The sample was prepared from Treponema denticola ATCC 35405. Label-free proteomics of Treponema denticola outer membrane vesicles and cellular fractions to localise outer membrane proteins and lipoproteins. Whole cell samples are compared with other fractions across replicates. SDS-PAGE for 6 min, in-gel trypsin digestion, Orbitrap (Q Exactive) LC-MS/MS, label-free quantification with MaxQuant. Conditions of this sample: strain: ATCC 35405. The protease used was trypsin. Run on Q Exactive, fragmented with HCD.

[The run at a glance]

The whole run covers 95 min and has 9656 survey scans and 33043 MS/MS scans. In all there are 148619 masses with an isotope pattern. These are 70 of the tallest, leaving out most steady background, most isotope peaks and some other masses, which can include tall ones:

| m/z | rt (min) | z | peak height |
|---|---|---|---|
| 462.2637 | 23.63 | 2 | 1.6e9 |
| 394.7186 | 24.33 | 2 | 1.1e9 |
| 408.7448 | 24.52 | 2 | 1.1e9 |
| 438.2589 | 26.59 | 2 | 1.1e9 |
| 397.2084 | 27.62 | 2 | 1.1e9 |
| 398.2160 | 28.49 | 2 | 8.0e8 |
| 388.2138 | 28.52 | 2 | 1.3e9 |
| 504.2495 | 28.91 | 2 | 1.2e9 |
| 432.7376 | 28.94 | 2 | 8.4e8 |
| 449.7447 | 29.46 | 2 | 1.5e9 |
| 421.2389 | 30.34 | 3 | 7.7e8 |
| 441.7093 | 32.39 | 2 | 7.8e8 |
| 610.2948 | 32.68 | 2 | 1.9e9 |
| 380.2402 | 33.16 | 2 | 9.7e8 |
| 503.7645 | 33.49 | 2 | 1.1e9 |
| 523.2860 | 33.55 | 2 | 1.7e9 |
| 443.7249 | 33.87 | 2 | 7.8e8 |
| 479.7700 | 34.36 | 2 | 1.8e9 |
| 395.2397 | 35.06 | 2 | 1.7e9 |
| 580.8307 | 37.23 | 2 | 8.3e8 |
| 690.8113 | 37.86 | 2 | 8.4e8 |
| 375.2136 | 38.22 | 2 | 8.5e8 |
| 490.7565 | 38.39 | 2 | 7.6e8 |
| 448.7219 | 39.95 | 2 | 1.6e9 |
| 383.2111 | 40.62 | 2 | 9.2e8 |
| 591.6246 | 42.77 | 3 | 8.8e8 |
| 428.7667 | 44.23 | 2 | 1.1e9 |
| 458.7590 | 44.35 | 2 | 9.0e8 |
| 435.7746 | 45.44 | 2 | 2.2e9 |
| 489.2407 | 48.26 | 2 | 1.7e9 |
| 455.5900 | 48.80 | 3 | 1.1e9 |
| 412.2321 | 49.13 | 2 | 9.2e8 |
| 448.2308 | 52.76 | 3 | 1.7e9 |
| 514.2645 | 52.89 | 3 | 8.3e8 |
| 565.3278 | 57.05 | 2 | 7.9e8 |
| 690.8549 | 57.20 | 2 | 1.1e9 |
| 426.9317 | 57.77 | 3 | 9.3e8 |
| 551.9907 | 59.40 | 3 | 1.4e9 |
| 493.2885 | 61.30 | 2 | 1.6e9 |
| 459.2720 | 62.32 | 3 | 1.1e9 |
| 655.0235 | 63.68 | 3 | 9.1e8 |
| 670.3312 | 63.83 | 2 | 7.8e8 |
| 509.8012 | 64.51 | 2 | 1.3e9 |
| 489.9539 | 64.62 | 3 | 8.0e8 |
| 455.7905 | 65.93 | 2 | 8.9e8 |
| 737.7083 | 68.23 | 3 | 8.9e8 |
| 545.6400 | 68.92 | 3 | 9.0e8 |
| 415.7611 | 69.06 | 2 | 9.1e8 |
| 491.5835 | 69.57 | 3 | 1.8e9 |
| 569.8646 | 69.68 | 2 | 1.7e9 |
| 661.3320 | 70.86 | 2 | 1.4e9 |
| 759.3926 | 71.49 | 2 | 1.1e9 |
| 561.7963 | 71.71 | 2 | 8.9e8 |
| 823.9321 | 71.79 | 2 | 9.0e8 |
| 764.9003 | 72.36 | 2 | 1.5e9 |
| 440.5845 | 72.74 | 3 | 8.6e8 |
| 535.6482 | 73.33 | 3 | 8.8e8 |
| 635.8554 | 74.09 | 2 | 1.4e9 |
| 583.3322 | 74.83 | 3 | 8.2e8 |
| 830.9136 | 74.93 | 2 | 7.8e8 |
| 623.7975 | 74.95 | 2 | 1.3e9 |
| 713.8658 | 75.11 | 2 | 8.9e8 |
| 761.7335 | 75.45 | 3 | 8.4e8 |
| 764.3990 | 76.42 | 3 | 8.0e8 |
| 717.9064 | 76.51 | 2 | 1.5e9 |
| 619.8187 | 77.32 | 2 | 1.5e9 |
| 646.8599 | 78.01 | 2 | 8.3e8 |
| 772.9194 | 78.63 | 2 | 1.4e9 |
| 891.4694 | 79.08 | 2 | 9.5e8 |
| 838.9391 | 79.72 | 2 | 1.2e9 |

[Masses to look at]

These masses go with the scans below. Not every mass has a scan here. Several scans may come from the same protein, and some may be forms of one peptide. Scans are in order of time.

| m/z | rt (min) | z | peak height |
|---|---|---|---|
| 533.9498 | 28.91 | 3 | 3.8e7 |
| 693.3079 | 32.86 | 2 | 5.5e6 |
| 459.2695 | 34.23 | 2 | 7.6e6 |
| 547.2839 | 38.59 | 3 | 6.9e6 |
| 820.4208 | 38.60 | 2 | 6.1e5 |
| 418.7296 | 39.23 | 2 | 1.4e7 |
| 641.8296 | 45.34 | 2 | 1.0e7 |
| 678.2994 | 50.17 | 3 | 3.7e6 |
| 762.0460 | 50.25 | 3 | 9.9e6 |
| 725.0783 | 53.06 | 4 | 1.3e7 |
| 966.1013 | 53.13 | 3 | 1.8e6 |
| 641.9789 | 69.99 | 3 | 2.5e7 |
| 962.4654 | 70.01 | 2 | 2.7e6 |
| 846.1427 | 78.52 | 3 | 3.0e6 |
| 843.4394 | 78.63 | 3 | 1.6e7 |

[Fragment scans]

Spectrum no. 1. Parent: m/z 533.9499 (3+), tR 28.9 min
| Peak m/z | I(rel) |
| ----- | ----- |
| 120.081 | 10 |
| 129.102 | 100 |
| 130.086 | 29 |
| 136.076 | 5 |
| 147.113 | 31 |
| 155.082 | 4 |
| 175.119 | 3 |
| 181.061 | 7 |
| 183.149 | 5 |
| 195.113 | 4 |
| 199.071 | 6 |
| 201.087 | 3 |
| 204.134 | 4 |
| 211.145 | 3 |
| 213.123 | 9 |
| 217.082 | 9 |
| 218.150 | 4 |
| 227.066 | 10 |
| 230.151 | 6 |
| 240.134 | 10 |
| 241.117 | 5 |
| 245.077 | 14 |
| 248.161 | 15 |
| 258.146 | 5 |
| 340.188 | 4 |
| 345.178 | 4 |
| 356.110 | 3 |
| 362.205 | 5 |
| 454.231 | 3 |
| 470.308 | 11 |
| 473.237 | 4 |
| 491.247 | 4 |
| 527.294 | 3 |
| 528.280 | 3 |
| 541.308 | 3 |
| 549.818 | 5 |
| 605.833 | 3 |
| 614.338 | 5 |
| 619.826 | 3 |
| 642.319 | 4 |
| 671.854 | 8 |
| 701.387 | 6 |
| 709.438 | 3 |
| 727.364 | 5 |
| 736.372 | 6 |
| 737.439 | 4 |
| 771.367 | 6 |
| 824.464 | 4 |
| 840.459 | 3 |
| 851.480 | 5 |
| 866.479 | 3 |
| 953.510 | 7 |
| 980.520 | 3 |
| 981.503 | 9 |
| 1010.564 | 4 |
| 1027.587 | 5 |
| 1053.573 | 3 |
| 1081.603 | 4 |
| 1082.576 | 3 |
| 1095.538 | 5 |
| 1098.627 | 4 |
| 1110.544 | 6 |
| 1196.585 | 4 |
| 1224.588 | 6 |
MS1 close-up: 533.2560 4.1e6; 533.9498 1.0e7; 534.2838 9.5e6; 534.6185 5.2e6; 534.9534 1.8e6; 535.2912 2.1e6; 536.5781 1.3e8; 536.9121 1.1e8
Peak labels:
129.102 → y1-H2O
130.086 → y1-NH3
147.113 → y1
230.151 → a2
240.134 → b2-H2O
241.117 → b2-NH3
248.161 → y2
258.146 → b2
340.188 → int PIE
345.178 → a3
362.205 → y3
454.231 → int PIEN
473.237 → y4-H2O
491.247 → y4
528.280 → p-NH3 3+
541.308 → y10-NH3 2+
549.818 → y10 2+
605.833 → y11-NH3 2+
614.338 → y11 2+
619.826 → b11 2+
671.854 → y12 2+
701.387 → y6
727.364 → b13 2+
736.372 → y13 2+
840.459 → y7-NH3
1010.564 → y9-NH3
1027.587 → y9
1081.603 → y10-NH3
1098.627 → y10
Best candidate: KEDEAGLRPIENTK
P(correct): 99%
Source protein: GGDEF domain protein (TDE_1456, Q73MQ2)

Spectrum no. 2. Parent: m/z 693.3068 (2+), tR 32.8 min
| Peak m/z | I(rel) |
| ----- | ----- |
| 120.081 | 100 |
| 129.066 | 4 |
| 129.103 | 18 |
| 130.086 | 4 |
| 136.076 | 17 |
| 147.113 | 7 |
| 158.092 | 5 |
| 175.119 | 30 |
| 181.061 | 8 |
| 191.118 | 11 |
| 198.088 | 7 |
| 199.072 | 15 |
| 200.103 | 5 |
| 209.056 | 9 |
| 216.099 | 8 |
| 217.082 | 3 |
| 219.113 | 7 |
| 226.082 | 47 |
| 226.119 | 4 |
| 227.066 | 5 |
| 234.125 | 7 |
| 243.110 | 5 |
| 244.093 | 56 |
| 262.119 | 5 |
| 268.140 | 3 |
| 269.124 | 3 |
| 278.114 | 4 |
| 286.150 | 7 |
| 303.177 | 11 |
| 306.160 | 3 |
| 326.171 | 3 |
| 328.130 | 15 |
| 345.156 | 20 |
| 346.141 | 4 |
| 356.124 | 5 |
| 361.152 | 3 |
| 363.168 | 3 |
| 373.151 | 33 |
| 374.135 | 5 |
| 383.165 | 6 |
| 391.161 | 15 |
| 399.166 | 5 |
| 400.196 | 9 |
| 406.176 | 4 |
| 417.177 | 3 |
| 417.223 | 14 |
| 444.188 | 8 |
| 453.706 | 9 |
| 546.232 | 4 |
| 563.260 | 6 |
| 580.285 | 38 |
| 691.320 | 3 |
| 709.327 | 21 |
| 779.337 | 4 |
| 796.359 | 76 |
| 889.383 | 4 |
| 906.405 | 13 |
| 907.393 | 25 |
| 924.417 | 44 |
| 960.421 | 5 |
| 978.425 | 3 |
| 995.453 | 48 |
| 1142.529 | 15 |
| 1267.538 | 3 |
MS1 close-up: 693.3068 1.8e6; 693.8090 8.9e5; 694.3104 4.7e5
Peak labels:
120.081 → imm(F)
136.076 → imm(Y)
158.092 → y1-NH3
175.119 → y1
191.118 → int FA-CO
199.072 → int SE-H2O
200.103 → int AQ
216.099 → a2
217.082 → int SE
219.113 → int FA
226.082 → b2-H2O
227.066 → b2-NH3
234.125 → int NF-CO
243.110 → int NQ
244.093 → b2
262.119 → int NF
278.114 → int YN
286.150 → y2-NH3
303.177 → y2
363.168 → a3
373.151 → b3-H2O
374.135 → b3-NH3
391.161 → b3
400.196 → y3-NH3
417.223 → y3
444.188 → b4-H2O
453.706 → y7-H2O 2+
563.260 → y4-NH3
580.285 → y4
691.320 → y5-H2O
709.327 → y5
779.337 → y6-NH3
796.359 → y6
906.405 → y7-H2O
907.393 → y7-NH3
924.417 → y7
978.425 → y8-NH3
995.453 → y8
1142.529 → y9
Best candidate: ENFAQSEYNQR
P(correct): 99%
Source protein: GGDEF domain protein (TDE_1456, Q73MQ2)

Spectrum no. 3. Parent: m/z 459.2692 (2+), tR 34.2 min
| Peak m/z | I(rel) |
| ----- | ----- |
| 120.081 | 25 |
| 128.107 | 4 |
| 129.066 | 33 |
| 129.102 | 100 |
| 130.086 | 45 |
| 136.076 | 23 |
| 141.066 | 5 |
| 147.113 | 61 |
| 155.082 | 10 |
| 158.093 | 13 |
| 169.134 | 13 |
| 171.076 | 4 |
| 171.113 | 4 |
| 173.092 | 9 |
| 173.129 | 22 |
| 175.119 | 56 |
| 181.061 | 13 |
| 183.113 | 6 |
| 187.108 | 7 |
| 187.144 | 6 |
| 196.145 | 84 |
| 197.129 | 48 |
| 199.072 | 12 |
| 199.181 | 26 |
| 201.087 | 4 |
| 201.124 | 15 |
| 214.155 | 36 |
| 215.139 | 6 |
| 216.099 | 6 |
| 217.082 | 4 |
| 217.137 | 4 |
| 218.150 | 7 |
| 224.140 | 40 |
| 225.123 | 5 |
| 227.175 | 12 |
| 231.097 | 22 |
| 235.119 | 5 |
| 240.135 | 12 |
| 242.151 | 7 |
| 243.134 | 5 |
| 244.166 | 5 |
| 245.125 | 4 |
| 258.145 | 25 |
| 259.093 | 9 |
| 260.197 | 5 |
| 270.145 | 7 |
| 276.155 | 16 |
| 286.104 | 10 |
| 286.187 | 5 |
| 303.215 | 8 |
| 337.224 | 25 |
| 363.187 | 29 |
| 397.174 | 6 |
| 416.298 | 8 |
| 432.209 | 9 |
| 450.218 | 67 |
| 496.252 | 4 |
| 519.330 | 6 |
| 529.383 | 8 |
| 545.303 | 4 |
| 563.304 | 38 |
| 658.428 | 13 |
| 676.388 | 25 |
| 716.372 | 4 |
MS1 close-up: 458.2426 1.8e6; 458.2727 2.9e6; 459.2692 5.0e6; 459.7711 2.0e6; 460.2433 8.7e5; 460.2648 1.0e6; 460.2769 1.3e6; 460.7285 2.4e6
Peak labels:
129.102 → y1-H2O
130.086 → y1-NH3
147.113 → y1
214.155 → a2
224.140 → b2-H2O
225.123 → b2-NH3
242.151 → b2
258.145 → y2-H2O
276.155 → y2
337.224 → b3-H2O
363.187 → y3
432.209 → y4-H2O
450.218 → y4
563.304 → y5
676.388 → y6
Best candidate: QIIISSEK
P(correct): 99%
Source protein: GGDEF domain protein (TDE_1456, Q73MQ2)

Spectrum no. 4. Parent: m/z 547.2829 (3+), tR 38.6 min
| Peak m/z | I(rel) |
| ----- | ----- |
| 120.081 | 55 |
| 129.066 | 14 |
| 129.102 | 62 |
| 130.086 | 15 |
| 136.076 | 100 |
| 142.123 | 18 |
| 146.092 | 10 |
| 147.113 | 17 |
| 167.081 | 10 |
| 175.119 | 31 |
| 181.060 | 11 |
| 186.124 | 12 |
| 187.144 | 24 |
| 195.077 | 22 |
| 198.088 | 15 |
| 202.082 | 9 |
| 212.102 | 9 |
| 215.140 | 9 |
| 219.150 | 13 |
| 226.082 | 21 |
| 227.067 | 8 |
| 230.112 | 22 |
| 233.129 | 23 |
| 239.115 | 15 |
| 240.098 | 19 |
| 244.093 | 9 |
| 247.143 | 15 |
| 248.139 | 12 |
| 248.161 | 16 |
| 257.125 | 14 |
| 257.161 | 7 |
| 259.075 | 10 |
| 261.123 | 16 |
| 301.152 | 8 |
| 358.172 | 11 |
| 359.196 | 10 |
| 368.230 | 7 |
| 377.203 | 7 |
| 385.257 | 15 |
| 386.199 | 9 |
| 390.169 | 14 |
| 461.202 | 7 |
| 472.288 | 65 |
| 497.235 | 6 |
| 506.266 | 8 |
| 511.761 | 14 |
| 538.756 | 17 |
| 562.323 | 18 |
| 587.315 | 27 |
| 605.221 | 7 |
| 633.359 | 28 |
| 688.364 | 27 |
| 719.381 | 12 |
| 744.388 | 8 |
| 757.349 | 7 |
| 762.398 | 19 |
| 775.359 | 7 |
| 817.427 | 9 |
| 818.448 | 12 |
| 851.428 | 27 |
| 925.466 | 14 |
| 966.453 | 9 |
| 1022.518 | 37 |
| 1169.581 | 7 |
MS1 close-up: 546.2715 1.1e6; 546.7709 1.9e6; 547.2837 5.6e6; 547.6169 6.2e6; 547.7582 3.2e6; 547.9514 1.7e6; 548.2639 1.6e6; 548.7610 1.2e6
Peak labels:
120.081 → imm(F)
129.102 → y1-H2O
130.086 → y1-NH3
136.076 → imm(Y)
147.113 → y1
187.144 → a2
215.140 → b2
248.161 → y2
257.161 → int AGK
358.172 → int TQQ
359.196 → y3-H2O
377.203 → y3
390.169 → int PYE
461.202 → int PYEA
511.761 → y9 2+
562.323 → y5
633.359 → y6
744.388 → y7-H2O
762.398 → y7
925.466 → y8
1022.518 → y9
1169.581 → y10
Best candidate: ITQQFPYEAGKETK
P(correct): 99%
Source protein: GGDEF domain protein (TDE_1456, Q73MQ2)
Looks chimeric with: QDYTDSPLR (2+), giving y1 175.119, b2 244.093, y3 385.257, y4 472.288, y5 587.315, y6 688.364, y7 851.428, y8 966.453

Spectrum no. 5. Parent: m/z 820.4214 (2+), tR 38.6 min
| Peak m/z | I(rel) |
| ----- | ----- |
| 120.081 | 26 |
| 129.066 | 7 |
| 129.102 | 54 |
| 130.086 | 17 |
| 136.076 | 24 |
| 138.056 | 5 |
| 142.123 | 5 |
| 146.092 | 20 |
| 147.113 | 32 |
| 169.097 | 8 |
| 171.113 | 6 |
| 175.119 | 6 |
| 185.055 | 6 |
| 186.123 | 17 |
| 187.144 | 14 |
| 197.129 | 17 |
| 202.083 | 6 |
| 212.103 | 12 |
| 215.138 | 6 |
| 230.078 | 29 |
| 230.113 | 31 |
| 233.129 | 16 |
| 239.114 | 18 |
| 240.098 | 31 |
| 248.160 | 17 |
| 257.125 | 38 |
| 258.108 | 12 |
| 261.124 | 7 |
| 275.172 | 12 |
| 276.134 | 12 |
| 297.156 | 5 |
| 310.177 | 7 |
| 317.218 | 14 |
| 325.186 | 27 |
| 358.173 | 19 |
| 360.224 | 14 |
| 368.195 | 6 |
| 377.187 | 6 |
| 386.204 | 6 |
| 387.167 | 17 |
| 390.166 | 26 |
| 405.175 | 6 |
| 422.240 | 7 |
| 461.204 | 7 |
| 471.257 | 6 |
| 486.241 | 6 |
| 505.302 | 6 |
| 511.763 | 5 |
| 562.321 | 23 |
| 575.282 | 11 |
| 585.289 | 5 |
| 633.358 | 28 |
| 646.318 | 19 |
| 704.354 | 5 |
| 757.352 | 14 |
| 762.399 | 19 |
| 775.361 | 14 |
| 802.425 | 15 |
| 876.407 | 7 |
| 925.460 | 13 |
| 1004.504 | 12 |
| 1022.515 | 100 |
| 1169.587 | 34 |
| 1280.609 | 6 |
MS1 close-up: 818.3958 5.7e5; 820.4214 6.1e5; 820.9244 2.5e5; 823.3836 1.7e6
Same neutral mass as scan 4, at another charge and at about the same time. Shared peaks include scan 4's y2, y5, y6, y7, y8, y9, y9 2+ and y10.
Peak labels:
120.081 → imm(F)
129.066 → int AG
129.102 → y1-H2O
130.086 → y1-NH3
136.076 → imm(Y)
147.113 → y1
186.123 → int GK
187.144 → a2
197.129 → b2-H2O
212.103 → int TQ-H2O
215.138 → b2
230.113 → int TQ
233.129 → int PY-CO
240.098 → int EAG-H2O
248.160 → y2
257.125 → int QQ
258.108 → int EAG
261.124 → int PY
276.134 → int QF
325.186 → b3-H2O
358.173 → int TQQ
386.204 → int EAGK
390.166 → int PYE
461.204 → int PYEA
471.257 → b4
505.302 → y4
511.763 → y9 2+
562.321 → y5
585.289 → y10 2+
633.358 → y6
646.318 → int PYEAGK
704.354 → y12-H2O 2+
762.399 → y7
925.460 → y8
1004.504 → y9-H2O
1022.515 → y9
1169.587 → y10
1280.609 → y11-NH3
Best candidate: ITQQFPYEAGKETK
P(correct): 99%
Source protein: GGDEF domain protein (TDE_1456, Q73MQ2)

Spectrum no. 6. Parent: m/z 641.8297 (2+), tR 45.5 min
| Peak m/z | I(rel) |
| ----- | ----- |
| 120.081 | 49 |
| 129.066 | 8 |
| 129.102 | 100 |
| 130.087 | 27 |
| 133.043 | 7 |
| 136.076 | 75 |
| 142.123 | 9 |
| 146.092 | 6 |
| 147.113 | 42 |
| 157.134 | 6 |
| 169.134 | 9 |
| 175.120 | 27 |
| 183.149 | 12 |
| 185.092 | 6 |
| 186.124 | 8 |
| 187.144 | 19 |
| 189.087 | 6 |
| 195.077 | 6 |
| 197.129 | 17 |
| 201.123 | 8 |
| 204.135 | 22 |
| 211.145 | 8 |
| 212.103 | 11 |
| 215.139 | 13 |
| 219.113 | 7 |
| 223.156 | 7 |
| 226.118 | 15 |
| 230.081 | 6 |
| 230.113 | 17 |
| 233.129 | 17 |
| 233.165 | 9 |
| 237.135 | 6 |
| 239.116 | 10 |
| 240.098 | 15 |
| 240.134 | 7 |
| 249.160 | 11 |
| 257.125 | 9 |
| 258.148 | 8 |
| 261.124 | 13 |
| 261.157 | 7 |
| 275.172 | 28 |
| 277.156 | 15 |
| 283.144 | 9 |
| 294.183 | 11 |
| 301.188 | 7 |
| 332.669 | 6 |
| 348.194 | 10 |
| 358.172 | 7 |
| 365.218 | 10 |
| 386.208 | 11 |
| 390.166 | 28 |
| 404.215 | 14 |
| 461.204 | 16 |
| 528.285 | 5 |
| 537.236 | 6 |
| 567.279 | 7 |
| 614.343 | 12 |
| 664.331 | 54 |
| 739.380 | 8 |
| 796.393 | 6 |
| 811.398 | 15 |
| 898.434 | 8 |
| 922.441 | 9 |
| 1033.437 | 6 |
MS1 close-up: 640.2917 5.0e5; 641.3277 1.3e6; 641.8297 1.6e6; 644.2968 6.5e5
Peak labels:
120.081 → imm(F)
129.066 → int AG
129.102 → y1-H2O
130.087 → y1-NH3
136.076 → imm(Y)
147.113 → y1
186.124 → y2-H2O
187.144 → a2
197.129 → b2-H2O
204.135 → y2
212.103 → int TQ-H2O
215.139 → b2
230.113 → int TQ
233.129 → int PY-CO
257.125 → int QQ
258.148 → y3-NH3
261.124 → int PY
275.172 → y3
332.669 → y6 2+
358.172 → int TQQ
386.208 → y4-H2O
390.166 → int PYE
404.215 → y4
461.204 → int PYEA
537.236 → int FPYE
567.279 → y5
664.331 → y6
811.398 → y7
Best candidate: ITQQFPYEAGK at M+1
P(correct): 99%
Source protein: GGDEF domain protein (TDE_1456, Q73MQ2)

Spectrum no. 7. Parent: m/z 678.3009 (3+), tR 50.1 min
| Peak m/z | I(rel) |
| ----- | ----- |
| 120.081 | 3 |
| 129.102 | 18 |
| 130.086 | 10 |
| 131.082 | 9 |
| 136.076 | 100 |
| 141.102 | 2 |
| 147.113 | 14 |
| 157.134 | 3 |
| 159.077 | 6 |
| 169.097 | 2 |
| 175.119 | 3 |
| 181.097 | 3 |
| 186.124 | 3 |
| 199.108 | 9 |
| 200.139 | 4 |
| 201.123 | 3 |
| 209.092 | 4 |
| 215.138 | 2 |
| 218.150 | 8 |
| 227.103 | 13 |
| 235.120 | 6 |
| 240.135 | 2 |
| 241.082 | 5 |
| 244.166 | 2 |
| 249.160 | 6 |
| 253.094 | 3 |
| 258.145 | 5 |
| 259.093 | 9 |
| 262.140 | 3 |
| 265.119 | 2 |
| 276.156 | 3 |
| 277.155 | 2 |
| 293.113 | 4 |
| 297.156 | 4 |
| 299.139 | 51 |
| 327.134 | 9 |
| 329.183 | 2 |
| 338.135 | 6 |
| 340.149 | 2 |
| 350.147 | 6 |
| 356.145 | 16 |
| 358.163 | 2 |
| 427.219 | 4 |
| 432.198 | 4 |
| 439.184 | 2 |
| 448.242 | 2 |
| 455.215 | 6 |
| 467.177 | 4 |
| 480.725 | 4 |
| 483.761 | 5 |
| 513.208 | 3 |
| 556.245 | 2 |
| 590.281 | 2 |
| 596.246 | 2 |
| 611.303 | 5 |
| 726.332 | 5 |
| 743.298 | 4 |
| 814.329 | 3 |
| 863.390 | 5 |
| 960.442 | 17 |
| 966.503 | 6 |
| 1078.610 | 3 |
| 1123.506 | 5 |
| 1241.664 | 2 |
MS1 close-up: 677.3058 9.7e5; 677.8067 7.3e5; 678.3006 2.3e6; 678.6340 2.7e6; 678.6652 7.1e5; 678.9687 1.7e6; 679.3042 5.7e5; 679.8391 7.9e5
Peak labels:
129.102 → y1-H2O
130.086 → y1-NH3
136.076 → imm(Y)
147.113 → y1
199.108 → int EP-CO
200.139 → y2-H2O
201.123 → y2-NH3
209.092 → int EP-H2O
218.150 → y2
227.103 → int EP
235.120 → int PH
241.082 → int EE-H2O
253.094 → int HD
259.093 → int EE
265.119 → int YT
293.113 → int YE
299.139 → a2
327.134 → b2
329.183 → y3-H2O
338.135 → int EPE-H2O
340.149 → int EEV-H2O
350.147 → int PHD
356.145 → int EPE
358.163 → int EEV
432.198 → y7 2+
448.242 → y4
455.215 → int PEEV
480.725 → y8 2+
513.208 → int YPHD
611.303 → y5
726.332 → y6
743.298 → int PHDYTE
863.390 → y7
960.442 → y8
1123.506 → y9
Best candidate: YYEPEEVYPHDYTEAK
P(correct): 99%
Source protein: GGDEF domain protein (TDE_1456, Q73MQ2)

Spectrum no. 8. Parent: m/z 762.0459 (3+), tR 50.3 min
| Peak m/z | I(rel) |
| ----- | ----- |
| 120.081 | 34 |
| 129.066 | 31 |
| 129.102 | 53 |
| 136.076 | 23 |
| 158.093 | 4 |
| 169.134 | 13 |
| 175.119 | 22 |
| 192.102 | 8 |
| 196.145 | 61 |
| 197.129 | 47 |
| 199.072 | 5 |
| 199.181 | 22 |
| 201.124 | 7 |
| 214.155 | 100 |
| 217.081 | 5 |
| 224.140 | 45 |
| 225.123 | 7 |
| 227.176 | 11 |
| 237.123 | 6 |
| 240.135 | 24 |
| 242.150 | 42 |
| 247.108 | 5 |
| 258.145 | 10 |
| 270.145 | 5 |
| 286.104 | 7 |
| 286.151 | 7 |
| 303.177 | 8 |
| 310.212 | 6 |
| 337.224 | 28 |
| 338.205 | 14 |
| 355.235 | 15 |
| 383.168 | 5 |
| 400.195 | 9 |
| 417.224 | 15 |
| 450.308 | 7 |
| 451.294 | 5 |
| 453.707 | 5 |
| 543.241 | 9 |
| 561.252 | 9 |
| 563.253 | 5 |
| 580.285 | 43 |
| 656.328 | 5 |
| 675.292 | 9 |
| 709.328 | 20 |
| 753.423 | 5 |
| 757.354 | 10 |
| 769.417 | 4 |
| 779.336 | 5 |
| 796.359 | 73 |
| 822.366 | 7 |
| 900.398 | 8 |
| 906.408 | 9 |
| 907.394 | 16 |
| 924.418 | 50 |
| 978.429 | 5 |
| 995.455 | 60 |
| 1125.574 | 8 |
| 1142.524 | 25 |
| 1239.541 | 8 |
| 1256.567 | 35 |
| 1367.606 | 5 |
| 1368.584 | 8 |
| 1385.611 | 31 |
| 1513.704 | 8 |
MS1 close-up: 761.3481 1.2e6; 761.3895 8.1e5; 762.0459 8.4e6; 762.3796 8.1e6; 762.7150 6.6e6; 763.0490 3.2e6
Compared with scan 2, this peptide measures about 898.52 Da heavier. Recurring here: scan 2's y2, y3, y4, y5, y6, y7, y8 and y9.
Peak labels:
120.081 → imm(F)
136.076 → imm(Y)
158.093 → y1-NH3
175.119 → y1
199.072 → int SE-H2O
199.181 → int II-CO
201.124 → int IS
214.155 → a2
217.081 → int SE
224.140 → b2-H2O
225.123 → b2-NH3
227.176 → int II
240.135 → int EK-H2O
242.150 → b2
258.145 → int EK
286.151 → y2-NH3
303.177 → y2
337.224 → b3-H2O
338.205 → b3-NH3
355.235 → b3
400.195 → y3-NH3
417.224 → y3
450.308 → b4-H2O
451.294 → b4-NH3
453.707 → y7-H2O 2+
563.253 → y4-NH3
580.285 → y4
709.328 → y5
757.354 → y12 2+
779.336 → y6-NH3
796.359 → y6
900.398 → y15-NH3 2+
906.408 → y7-H2O
907.394 → y7-NH3
924.418 → y7
978.429 → y8-NH3
995.455 → y8
1125.574 → b10-NH3
1142.524 → y9
1239.541 → y10-NH3
1256.567 → y10
1367.606 → y11-H2O
1368.584 → y11-NH3
1385.611 → y11
1513.704 → y12
Best candidate: QIIISSEKENFAQSEYNQR
P(correct): 99%
Source protein: GGDEF domain protein (TDE_1456, Q73MQ2)

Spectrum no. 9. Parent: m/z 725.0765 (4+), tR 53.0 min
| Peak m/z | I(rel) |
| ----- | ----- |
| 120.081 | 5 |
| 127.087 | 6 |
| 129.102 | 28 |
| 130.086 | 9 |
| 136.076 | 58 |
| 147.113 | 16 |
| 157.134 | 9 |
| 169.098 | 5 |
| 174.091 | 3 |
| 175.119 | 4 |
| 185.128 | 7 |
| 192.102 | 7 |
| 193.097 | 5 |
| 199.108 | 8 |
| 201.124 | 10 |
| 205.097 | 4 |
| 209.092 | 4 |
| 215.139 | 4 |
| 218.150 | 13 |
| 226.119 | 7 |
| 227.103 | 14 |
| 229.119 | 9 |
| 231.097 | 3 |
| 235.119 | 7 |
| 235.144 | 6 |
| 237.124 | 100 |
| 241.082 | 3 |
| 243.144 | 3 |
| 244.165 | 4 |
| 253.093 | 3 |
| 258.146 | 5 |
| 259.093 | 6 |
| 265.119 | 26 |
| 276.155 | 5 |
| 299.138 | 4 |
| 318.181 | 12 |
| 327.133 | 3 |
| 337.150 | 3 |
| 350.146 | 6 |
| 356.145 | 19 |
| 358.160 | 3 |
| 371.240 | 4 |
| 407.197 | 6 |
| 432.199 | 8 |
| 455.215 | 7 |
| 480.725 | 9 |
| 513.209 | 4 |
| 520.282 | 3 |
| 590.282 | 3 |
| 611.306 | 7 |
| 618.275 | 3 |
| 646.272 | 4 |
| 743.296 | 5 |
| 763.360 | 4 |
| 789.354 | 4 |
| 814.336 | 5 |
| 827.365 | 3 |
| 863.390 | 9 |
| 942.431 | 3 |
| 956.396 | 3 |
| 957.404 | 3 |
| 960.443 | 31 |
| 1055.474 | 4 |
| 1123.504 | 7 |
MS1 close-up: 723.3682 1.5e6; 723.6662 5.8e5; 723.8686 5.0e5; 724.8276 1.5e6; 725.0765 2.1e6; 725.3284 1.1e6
Peak labels:
129.102 → y1-H2O
130.086 → y1-NH3
136.076 → imm(Y)
147.113 → y1
199.108 → int EP-CO
201.124 → y2-NH3
209.092 → int EP-H2O
218.150 → y2
227.103 → int EP
229.119 → int VE
231.097 → int TE
235.119 → int PH
237.124 → a2
241.082 → int EE-H2O
243.144 → int NK
253.093 → int HD
259.093 → int EE
265.119 → b2
299.138 → int YY-CO
327.133 → int YY
350.146 → int PHD
356.145 → int EPE
358.160 → int VEE
432.199 → y7 2+
455.215 → int PEEV
480.725 → y8 2+
513.209 → int YPHD
611.306 → y5
618.275 → int PEEVY
743.296 → int PHDYTE
789.354 → y13 2+
863.390 → y7
942.431 → y8-H2O
960.443 → y8
1123.504 → y9
Best candidate: TYVEENKYYEPEEVYPHDYTEAK at M+1
P(correct): 80%
Next best: TYVEEN(deam)KYYEPEEVYPHDYTEAK [10%]
Either deamidation, or the instrument picked a heavier isotope.
Source protein: GGDEF domain protein (TDE_1456, Q73MQ2)

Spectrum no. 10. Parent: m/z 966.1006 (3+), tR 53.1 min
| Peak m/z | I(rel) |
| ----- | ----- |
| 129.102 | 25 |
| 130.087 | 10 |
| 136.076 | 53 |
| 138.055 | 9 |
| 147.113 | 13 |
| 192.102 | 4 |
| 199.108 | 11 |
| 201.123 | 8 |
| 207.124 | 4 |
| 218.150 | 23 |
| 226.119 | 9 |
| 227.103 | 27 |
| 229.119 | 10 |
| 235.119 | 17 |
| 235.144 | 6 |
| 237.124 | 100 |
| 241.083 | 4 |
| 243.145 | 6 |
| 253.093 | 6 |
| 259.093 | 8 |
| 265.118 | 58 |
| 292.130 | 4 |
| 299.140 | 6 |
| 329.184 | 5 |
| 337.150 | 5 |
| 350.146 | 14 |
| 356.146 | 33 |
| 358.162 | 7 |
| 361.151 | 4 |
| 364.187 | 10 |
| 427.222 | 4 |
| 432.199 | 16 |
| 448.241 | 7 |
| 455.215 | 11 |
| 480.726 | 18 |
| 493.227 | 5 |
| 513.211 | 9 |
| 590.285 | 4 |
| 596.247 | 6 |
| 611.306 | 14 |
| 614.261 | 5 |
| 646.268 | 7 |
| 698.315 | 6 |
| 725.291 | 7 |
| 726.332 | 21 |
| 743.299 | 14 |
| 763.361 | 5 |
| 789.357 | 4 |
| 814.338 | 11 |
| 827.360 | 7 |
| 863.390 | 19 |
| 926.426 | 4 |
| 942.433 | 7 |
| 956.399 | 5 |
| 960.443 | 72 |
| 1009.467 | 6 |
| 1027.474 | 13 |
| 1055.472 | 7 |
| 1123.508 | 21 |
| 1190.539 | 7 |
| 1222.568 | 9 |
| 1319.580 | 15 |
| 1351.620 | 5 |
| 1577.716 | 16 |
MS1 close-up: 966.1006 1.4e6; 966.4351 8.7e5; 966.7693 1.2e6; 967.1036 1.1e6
Against scan 7, this peptide measures about 863.40 Da heavier. Shared peaks include scan 7's y4, y5, y6, y7, y7 2+, y8, y8 2+ and y9. Shifted by that mass: scan 7's b2 to 1190.539 (b9 here).
Peak labels:
129.102 → y1-H2O
130.087 → y1-NH3
136.076 → imm(Y)
147.113 → y1
199.108 → int EP-CO
201.123 → y2-NH3
207.124 → int PH-CO
218.150 → y2
227.103 → int EP
229.119 → int VE
235.119 → int PH
237.124 → a2
241.083 → int EE-H2O
243.145 → int NK
253.093 → int HD
259.093 → int EE
265.118 → b2
329.184 → y3-H2O
350.146 → int PHD
356.146 → int EPE
358.162 → int VEE
364.187 → b3
432.199 → y7 2+
448.241 → y4
455.215 → int PEEV
480.726 → y8 2+
493.227 → b4
513.211 → int YPHD
611.306 → y5
614.261 → int PHDYT
726.332 → y6
743.299 → int PHDYTE
789.357 → y13 2+
863.390 → y7
942.433 → y8-H2O
960.443 → y8
1009.467 → b8-H2O
1027.474 → b8
1123.508 → y9
1190.539 → b9
1222.568 → y10
1319.580 → b10
1351.620 → y11
1577.716 → y13
Best candidate: TYVEENKYYEPEEVYPHDYTEAK
P(correct): 99%
Source protein: GGDEF domain protein (TDE_1456, Q73MQ2)

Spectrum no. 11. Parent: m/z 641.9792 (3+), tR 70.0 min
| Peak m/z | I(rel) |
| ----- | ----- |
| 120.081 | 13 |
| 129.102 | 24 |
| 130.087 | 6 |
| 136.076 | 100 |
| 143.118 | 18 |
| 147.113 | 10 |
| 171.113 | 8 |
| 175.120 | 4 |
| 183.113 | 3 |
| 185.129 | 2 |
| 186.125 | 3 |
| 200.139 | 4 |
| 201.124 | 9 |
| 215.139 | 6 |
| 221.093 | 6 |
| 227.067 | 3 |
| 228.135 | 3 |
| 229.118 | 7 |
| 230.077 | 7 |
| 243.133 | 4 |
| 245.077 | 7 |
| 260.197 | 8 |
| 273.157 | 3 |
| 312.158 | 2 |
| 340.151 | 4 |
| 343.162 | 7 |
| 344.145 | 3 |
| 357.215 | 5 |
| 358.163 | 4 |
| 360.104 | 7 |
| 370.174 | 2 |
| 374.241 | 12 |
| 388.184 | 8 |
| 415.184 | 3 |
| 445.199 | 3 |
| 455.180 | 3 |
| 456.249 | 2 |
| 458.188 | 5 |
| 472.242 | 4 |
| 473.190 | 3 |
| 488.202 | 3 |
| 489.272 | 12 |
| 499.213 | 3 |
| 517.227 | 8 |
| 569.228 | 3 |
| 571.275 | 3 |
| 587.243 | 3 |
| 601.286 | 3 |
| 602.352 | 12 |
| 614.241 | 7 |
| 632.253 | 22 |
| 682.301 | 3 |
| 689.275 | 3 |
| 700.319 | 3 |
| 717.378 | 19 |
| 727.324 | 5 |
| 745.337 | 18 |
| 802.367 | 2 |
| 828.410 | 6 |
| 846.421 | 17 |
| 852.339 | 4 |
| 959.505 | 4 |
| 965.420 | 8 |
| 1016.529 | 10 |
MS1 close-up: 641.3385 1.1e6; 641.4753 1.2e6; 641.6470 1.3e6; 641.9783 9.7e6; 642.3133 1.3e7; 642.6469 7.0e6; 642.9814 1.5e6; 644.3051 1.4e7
Peak labels:
129.102 → y1-H2O
130.087 → y1-NH3
136.076 → imm(Y)
143.118 → int GL-CO
147.113 → y1
171.113 → int GL
186.125 → int GK
200.139 → int NL-CO
201.124 → int DI-CO
215.139 → int LE-CO
221.093 → int YG
227.067 → int DE-H2O
228.135 → int NL
229.118 → int DI
230.077 → int DN
243.133 → int LE
245.077 → int DE
260.197 → y2
273.157 → b3
340.151 → int EDI-H2O
343.162 → int LDN
344.145 → int DLD
357.215 → y3-NH3
358.163 → int EDI
360.104 → int DED
370.174 → b4-H2O
374.241 → y3
388.184 → b4
415.184 → int GLED
456.249 → int LDNL
458.188 → int DLDN
472.242 → y4-NH3
473.190 → int DEDI
488.202 → int KDED
489.272 → y4
499.213 → b5-H2O
517.227 → b5
602.352 → y5
614.241 → b6-H2O
632.253 → b6
717.378 → y6
727.324 → b7-H2O
745.337 → b7
828.410 → y7-H2O
846.421 → y7
959.505 → y8
965.420 → b9
1016.529 → y9
Best candidate: SGKDEDIYGLEDLDNLK
P(correct): 99%
Source protein: GGDEF domain protein (TDE_1456, Q73MQ2)

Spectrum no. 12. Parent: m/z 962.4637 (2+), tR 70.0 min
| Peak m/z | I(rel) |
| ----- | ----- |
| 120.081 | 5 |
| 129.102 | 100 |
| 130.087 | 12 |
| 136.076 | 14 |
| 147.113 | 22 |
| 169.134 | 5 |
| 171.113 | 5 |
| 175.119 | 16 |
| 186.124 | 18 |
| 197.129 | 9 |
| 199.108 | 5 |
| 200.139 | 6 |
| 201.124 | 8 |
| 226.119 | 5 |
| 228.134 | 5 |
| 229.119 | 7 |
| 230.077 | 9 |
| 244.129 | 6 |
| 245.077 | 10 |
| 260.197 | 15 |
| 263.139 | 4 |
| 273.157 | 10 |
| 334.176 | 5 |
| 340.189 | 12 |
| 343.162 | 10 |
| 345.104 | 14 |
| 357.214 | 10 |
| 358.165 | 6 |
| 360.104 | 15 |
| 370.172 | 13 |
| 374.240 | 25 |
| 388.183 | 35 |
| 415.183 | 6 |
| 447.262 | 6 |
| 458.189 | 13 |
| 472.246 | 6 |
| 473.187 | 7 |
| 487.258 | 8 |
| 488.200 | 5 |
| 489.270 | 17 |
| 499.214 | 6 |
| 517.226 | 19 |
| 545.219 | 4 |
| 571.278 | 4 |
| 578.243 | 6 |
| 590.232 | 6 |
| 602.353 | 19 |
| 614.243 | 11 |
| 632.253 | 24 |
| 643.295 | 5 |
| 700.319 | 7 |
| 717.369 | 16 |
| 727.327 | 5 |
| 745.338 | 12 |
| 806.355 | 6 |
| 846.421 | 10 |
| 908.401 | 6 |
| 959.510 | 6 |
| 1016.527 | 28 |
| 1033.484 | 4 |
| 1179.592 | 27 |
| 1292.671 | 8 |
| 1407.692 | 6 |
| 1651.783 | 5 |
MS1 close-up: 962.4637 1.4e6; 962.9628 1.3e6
Same neutral mass as scan 11, at another charge and at about the same time. Shared peaks include that scan's y1, y2, y3, y4, y5, y7, y8 and y9.
Peak labels:
129.102 → y1-H2O
130.087 → y1-NH3
136.076 → imm(Y)
147.113 → y1
171.113 → int GL
186.124 → int GK
200.139 → int NL-CO
201.124 → int DI-CO
228.134 → int NL
229.119 → int DI
230.077 → int DN
244.129 → int KD
245.077 → int DE
260.197 → y2
273.157 → b3
334.176 → int IYG
343.162 → int LDN
357.214 → y3-NH3
360.104 → int DED
370.172 → b4-H2O
374.240 → y3
388.183 → b4
415.183 → int GLED
447.262 → int IYGL
458.189 → int DLDN
472.246 → y4-NH3
473.187 → int DEDI
488.200 → int KDED
489.270 → y4
499.214 → b5-H2O
517.226 → b5
602.353 → y5
614.243 → b6-H2O
632.253 → b6
727.327 → b7-H2O
745.338 → b7
846.421 → y7
908.401 → b8
959.510 → y8
1016.527 → y9
1179.592 → y10
1292.671 → y11
1407.692 → y12
1651.783 → y14
Best candidate: SGKDEDIYGLEDLDNLK
P(correct): 99%
Source protein: GGDEF domain protein (TDE_1456, Q73MQ2)

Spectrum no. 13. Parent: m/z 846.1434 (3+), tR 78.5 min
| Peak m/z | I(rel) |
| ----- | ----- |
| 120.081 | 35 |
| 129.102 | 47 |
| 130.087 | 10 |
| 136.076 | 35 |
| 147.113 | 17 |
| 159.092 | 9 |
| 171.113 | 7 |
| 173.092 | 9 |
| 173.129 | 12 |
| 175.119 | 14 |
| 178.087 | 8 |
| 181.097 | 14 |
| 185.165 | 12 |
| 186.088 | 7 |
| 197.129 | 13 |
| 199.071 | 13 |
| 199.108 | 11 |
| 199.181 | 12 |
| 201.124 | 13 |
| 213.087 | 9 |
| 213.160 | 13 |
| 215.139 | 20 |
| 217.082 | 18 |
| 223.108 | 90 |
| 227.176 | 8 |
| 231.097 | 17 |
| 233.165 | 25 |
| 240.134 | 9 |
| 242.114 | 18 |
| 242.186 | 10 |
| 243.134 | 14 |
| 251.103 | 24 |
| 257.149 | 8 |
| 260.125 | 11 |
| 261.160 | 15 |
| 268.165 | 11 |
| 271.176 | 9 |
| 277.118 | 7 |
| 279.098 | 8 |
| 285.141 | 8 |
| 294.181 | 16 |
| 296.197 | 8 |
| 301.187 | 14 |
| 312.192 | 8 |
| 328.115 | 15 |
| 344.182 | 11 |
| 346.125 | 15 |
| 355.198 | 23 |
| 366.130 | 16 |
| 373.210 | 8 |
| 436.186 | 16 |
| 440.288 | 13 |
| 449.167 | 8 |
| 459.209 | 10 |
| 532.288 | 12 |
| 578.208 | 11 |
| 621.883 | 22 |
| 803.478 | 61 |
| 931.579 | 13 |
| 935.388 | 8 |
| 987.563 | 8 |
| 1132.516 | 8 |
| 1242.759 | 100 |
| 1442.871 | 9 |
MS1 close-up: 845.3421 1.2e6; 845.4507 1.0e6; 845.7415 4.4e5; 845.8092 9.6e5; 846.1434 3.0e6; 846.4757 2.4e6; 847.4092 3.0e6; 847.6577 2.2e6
Peak labels:
136.076 → imm(Y)
175.119 → y1
223.108 → a2
240.134 → int PAA
242.114 → int TAS-H2O
251.103 → b2
260.125 → int TAS
271.176 → y2-NH3
294.181 → int IPT-H2O
312.192 → int IPT
328.115 → int DTE-H2O
344.182 → int TEL
346.125 → int DTE
366.130 → b3
373.210 → int LTAS
440.288 → int PTLK
449.167 → b4-H2O
459.209 → int DTEL
578.208 → b5-H2O
621.883 → y11 2+
803.478 → y7
931.579 → y8
1242.759 → y11
1442.871 → y13
Best candidate: SYDTELVLTASIPTLKPAAIYLR at M+1
P(correct): 90%
Source protein: GGDEF domain protein (TDE_1456, Q73MQ2)

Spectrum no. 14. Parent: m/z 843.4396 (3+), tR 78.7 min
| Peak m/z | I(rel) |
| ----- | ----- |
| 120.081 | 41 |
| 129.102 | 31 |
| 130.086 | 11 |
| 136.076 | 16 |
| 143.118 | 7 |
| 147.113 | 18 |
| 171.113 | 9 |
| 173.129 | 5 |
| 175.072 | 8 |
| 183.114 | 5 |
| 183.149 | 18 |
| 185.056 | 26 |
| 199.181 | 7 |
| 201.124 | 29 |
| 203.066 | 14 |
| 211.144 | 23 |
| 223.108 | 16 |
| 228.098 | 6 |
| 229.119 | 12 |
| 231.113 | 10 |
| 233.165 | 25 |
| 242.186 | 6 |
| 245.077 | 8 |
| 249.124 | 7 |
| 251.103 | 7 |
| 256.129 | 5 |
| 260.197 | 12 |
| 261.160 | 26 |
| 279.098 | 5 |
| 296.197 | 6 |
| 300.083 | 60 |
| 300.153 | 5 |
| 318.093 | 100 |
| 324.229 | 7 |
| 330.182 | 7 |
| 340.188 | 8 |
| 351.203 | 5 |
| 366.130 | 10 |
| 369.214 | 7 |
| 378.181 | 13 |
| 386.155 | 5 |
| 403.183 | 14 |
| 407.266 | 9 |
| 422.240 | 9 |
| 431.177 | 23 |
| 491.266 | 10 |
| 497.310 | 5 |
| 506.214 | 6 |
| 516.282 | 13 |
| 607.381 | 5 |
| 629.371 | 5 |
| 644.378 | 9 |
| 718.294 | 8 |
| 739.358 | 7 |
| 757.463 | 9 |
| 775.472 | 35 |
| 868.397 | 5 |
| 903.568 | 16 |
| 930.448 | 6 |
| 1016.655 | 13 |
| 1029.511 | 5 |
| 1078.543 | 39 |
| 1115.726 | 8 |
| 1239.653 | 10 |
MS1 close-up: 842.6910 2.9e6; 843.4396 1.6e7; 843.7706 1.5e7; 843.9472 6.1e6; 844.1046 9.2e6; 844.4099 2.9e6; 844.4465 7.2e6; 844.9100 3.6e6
Peak labels:
120.081 → imm(F)
129.102 → y1-H2O
130.086 → y1-NH3
136.076 → imm(Y)
147.113 → y1
173.129 → int IS-CO
175.072 → a2
183.114 → int IS-H2O
185.056 → b2-H2O
201.124 → int IS
203.066 → b2
223.108 → int SY-CO
229.119 → int DL
233.165 → int LF-CO
242.186 → y2-H2O
245.077 → int DE
251.103 → int SY
256.129 → int PAS
260.197 → y2
261.160 → int LF
279.098 → int YD
300.083 → b3-H2O
318.093 → b3
366.130 → int SYD
369.214 → int PASL
403.183 → a4
407.266 → y3
431.177 → b4
516.282 → int PASLF
607.381 → y5
629.371 → int PASLFI
757.463 → y7-H2O
775.472 → y7
903.568 → y8
1016.655 → y9
1115.726 → y10
Best candidate: DSDLISYDEGGNFVIKPASLFIK
P(correct): 99%
Source protein: GGDEF domain protein (TDE_1456, Q73MQ2)

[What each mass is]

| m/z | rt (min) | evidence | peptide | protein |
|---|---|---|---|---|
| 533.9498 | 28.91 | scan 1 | KEDEAGLRPIENTK | GGDEF domain protein (Q73MQ2) |
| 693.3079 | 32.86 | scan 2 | ENFAQSEYNQR | GGDEF domain protein (Q73MQ2) |
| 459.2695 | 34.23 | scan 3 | QIIISSEK | GGDEF domain protein (Q73MQ2) |
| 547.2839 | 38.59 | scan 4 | ITQQFPYEAGKETK | GGDEF domain protein (Q73MQ2) |
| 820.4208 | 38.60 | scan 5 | ITQQFPYEAGKETK | GGDEF domain protein (Q73MQ2) |
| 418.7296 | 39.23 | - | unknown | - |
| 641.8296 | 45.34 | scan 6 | ITQQFPYEAGK at M+1 | GGDEF domain protein (Q73MQ2) |
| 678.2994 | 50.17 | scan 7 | YYEPEEVYPHDYTEAK | GGDEF domain protein (Q73MQ2) |
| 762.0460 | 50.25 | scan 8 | QIIISSEKENFAQSEYNQR | GGDEF domain protein (Q73MQ2) |
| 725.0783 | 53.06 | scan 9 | TYVEENKYYEPEEVYPHDYTEAK at M+1 (uncertain) | GGDEF domain protein (Q73MQ2) |
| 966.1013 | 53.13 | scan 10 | TYVEENKYYEPEEVYPHDYTEAK | GGDEF domain protein (Q73MQ2) |
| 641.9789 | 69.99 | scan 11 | SGKDEDIYGLEDLDNLK | GGDEF domain protein (Q73MQ2) |
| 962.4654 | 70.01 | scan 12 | SGKDEDIYGLEDLDNLK | GGDEF domain protein (Q73MQ2) |
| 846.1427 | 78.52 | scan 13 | SYDTELVLTASIPTLKPAAIYLR at M+1 | GGDEF domain protein (Q73MQ2) |
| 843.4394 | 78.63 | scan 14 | DSDLISYDEGGNFVIKPASLFIK | GGDEF domain protein (Q73MQ2) |

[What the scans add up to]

- Scans 1, 2, 3, 4, 5, 6, 7, 8, 9, 10, 11, 12, 13 and 14: 11 peptides of GGDEF domain protein (TDE_1456, Q73MQ2). These scans cover residues 49-67, 96-118, 131-153 and 207-274 of its 475 residues.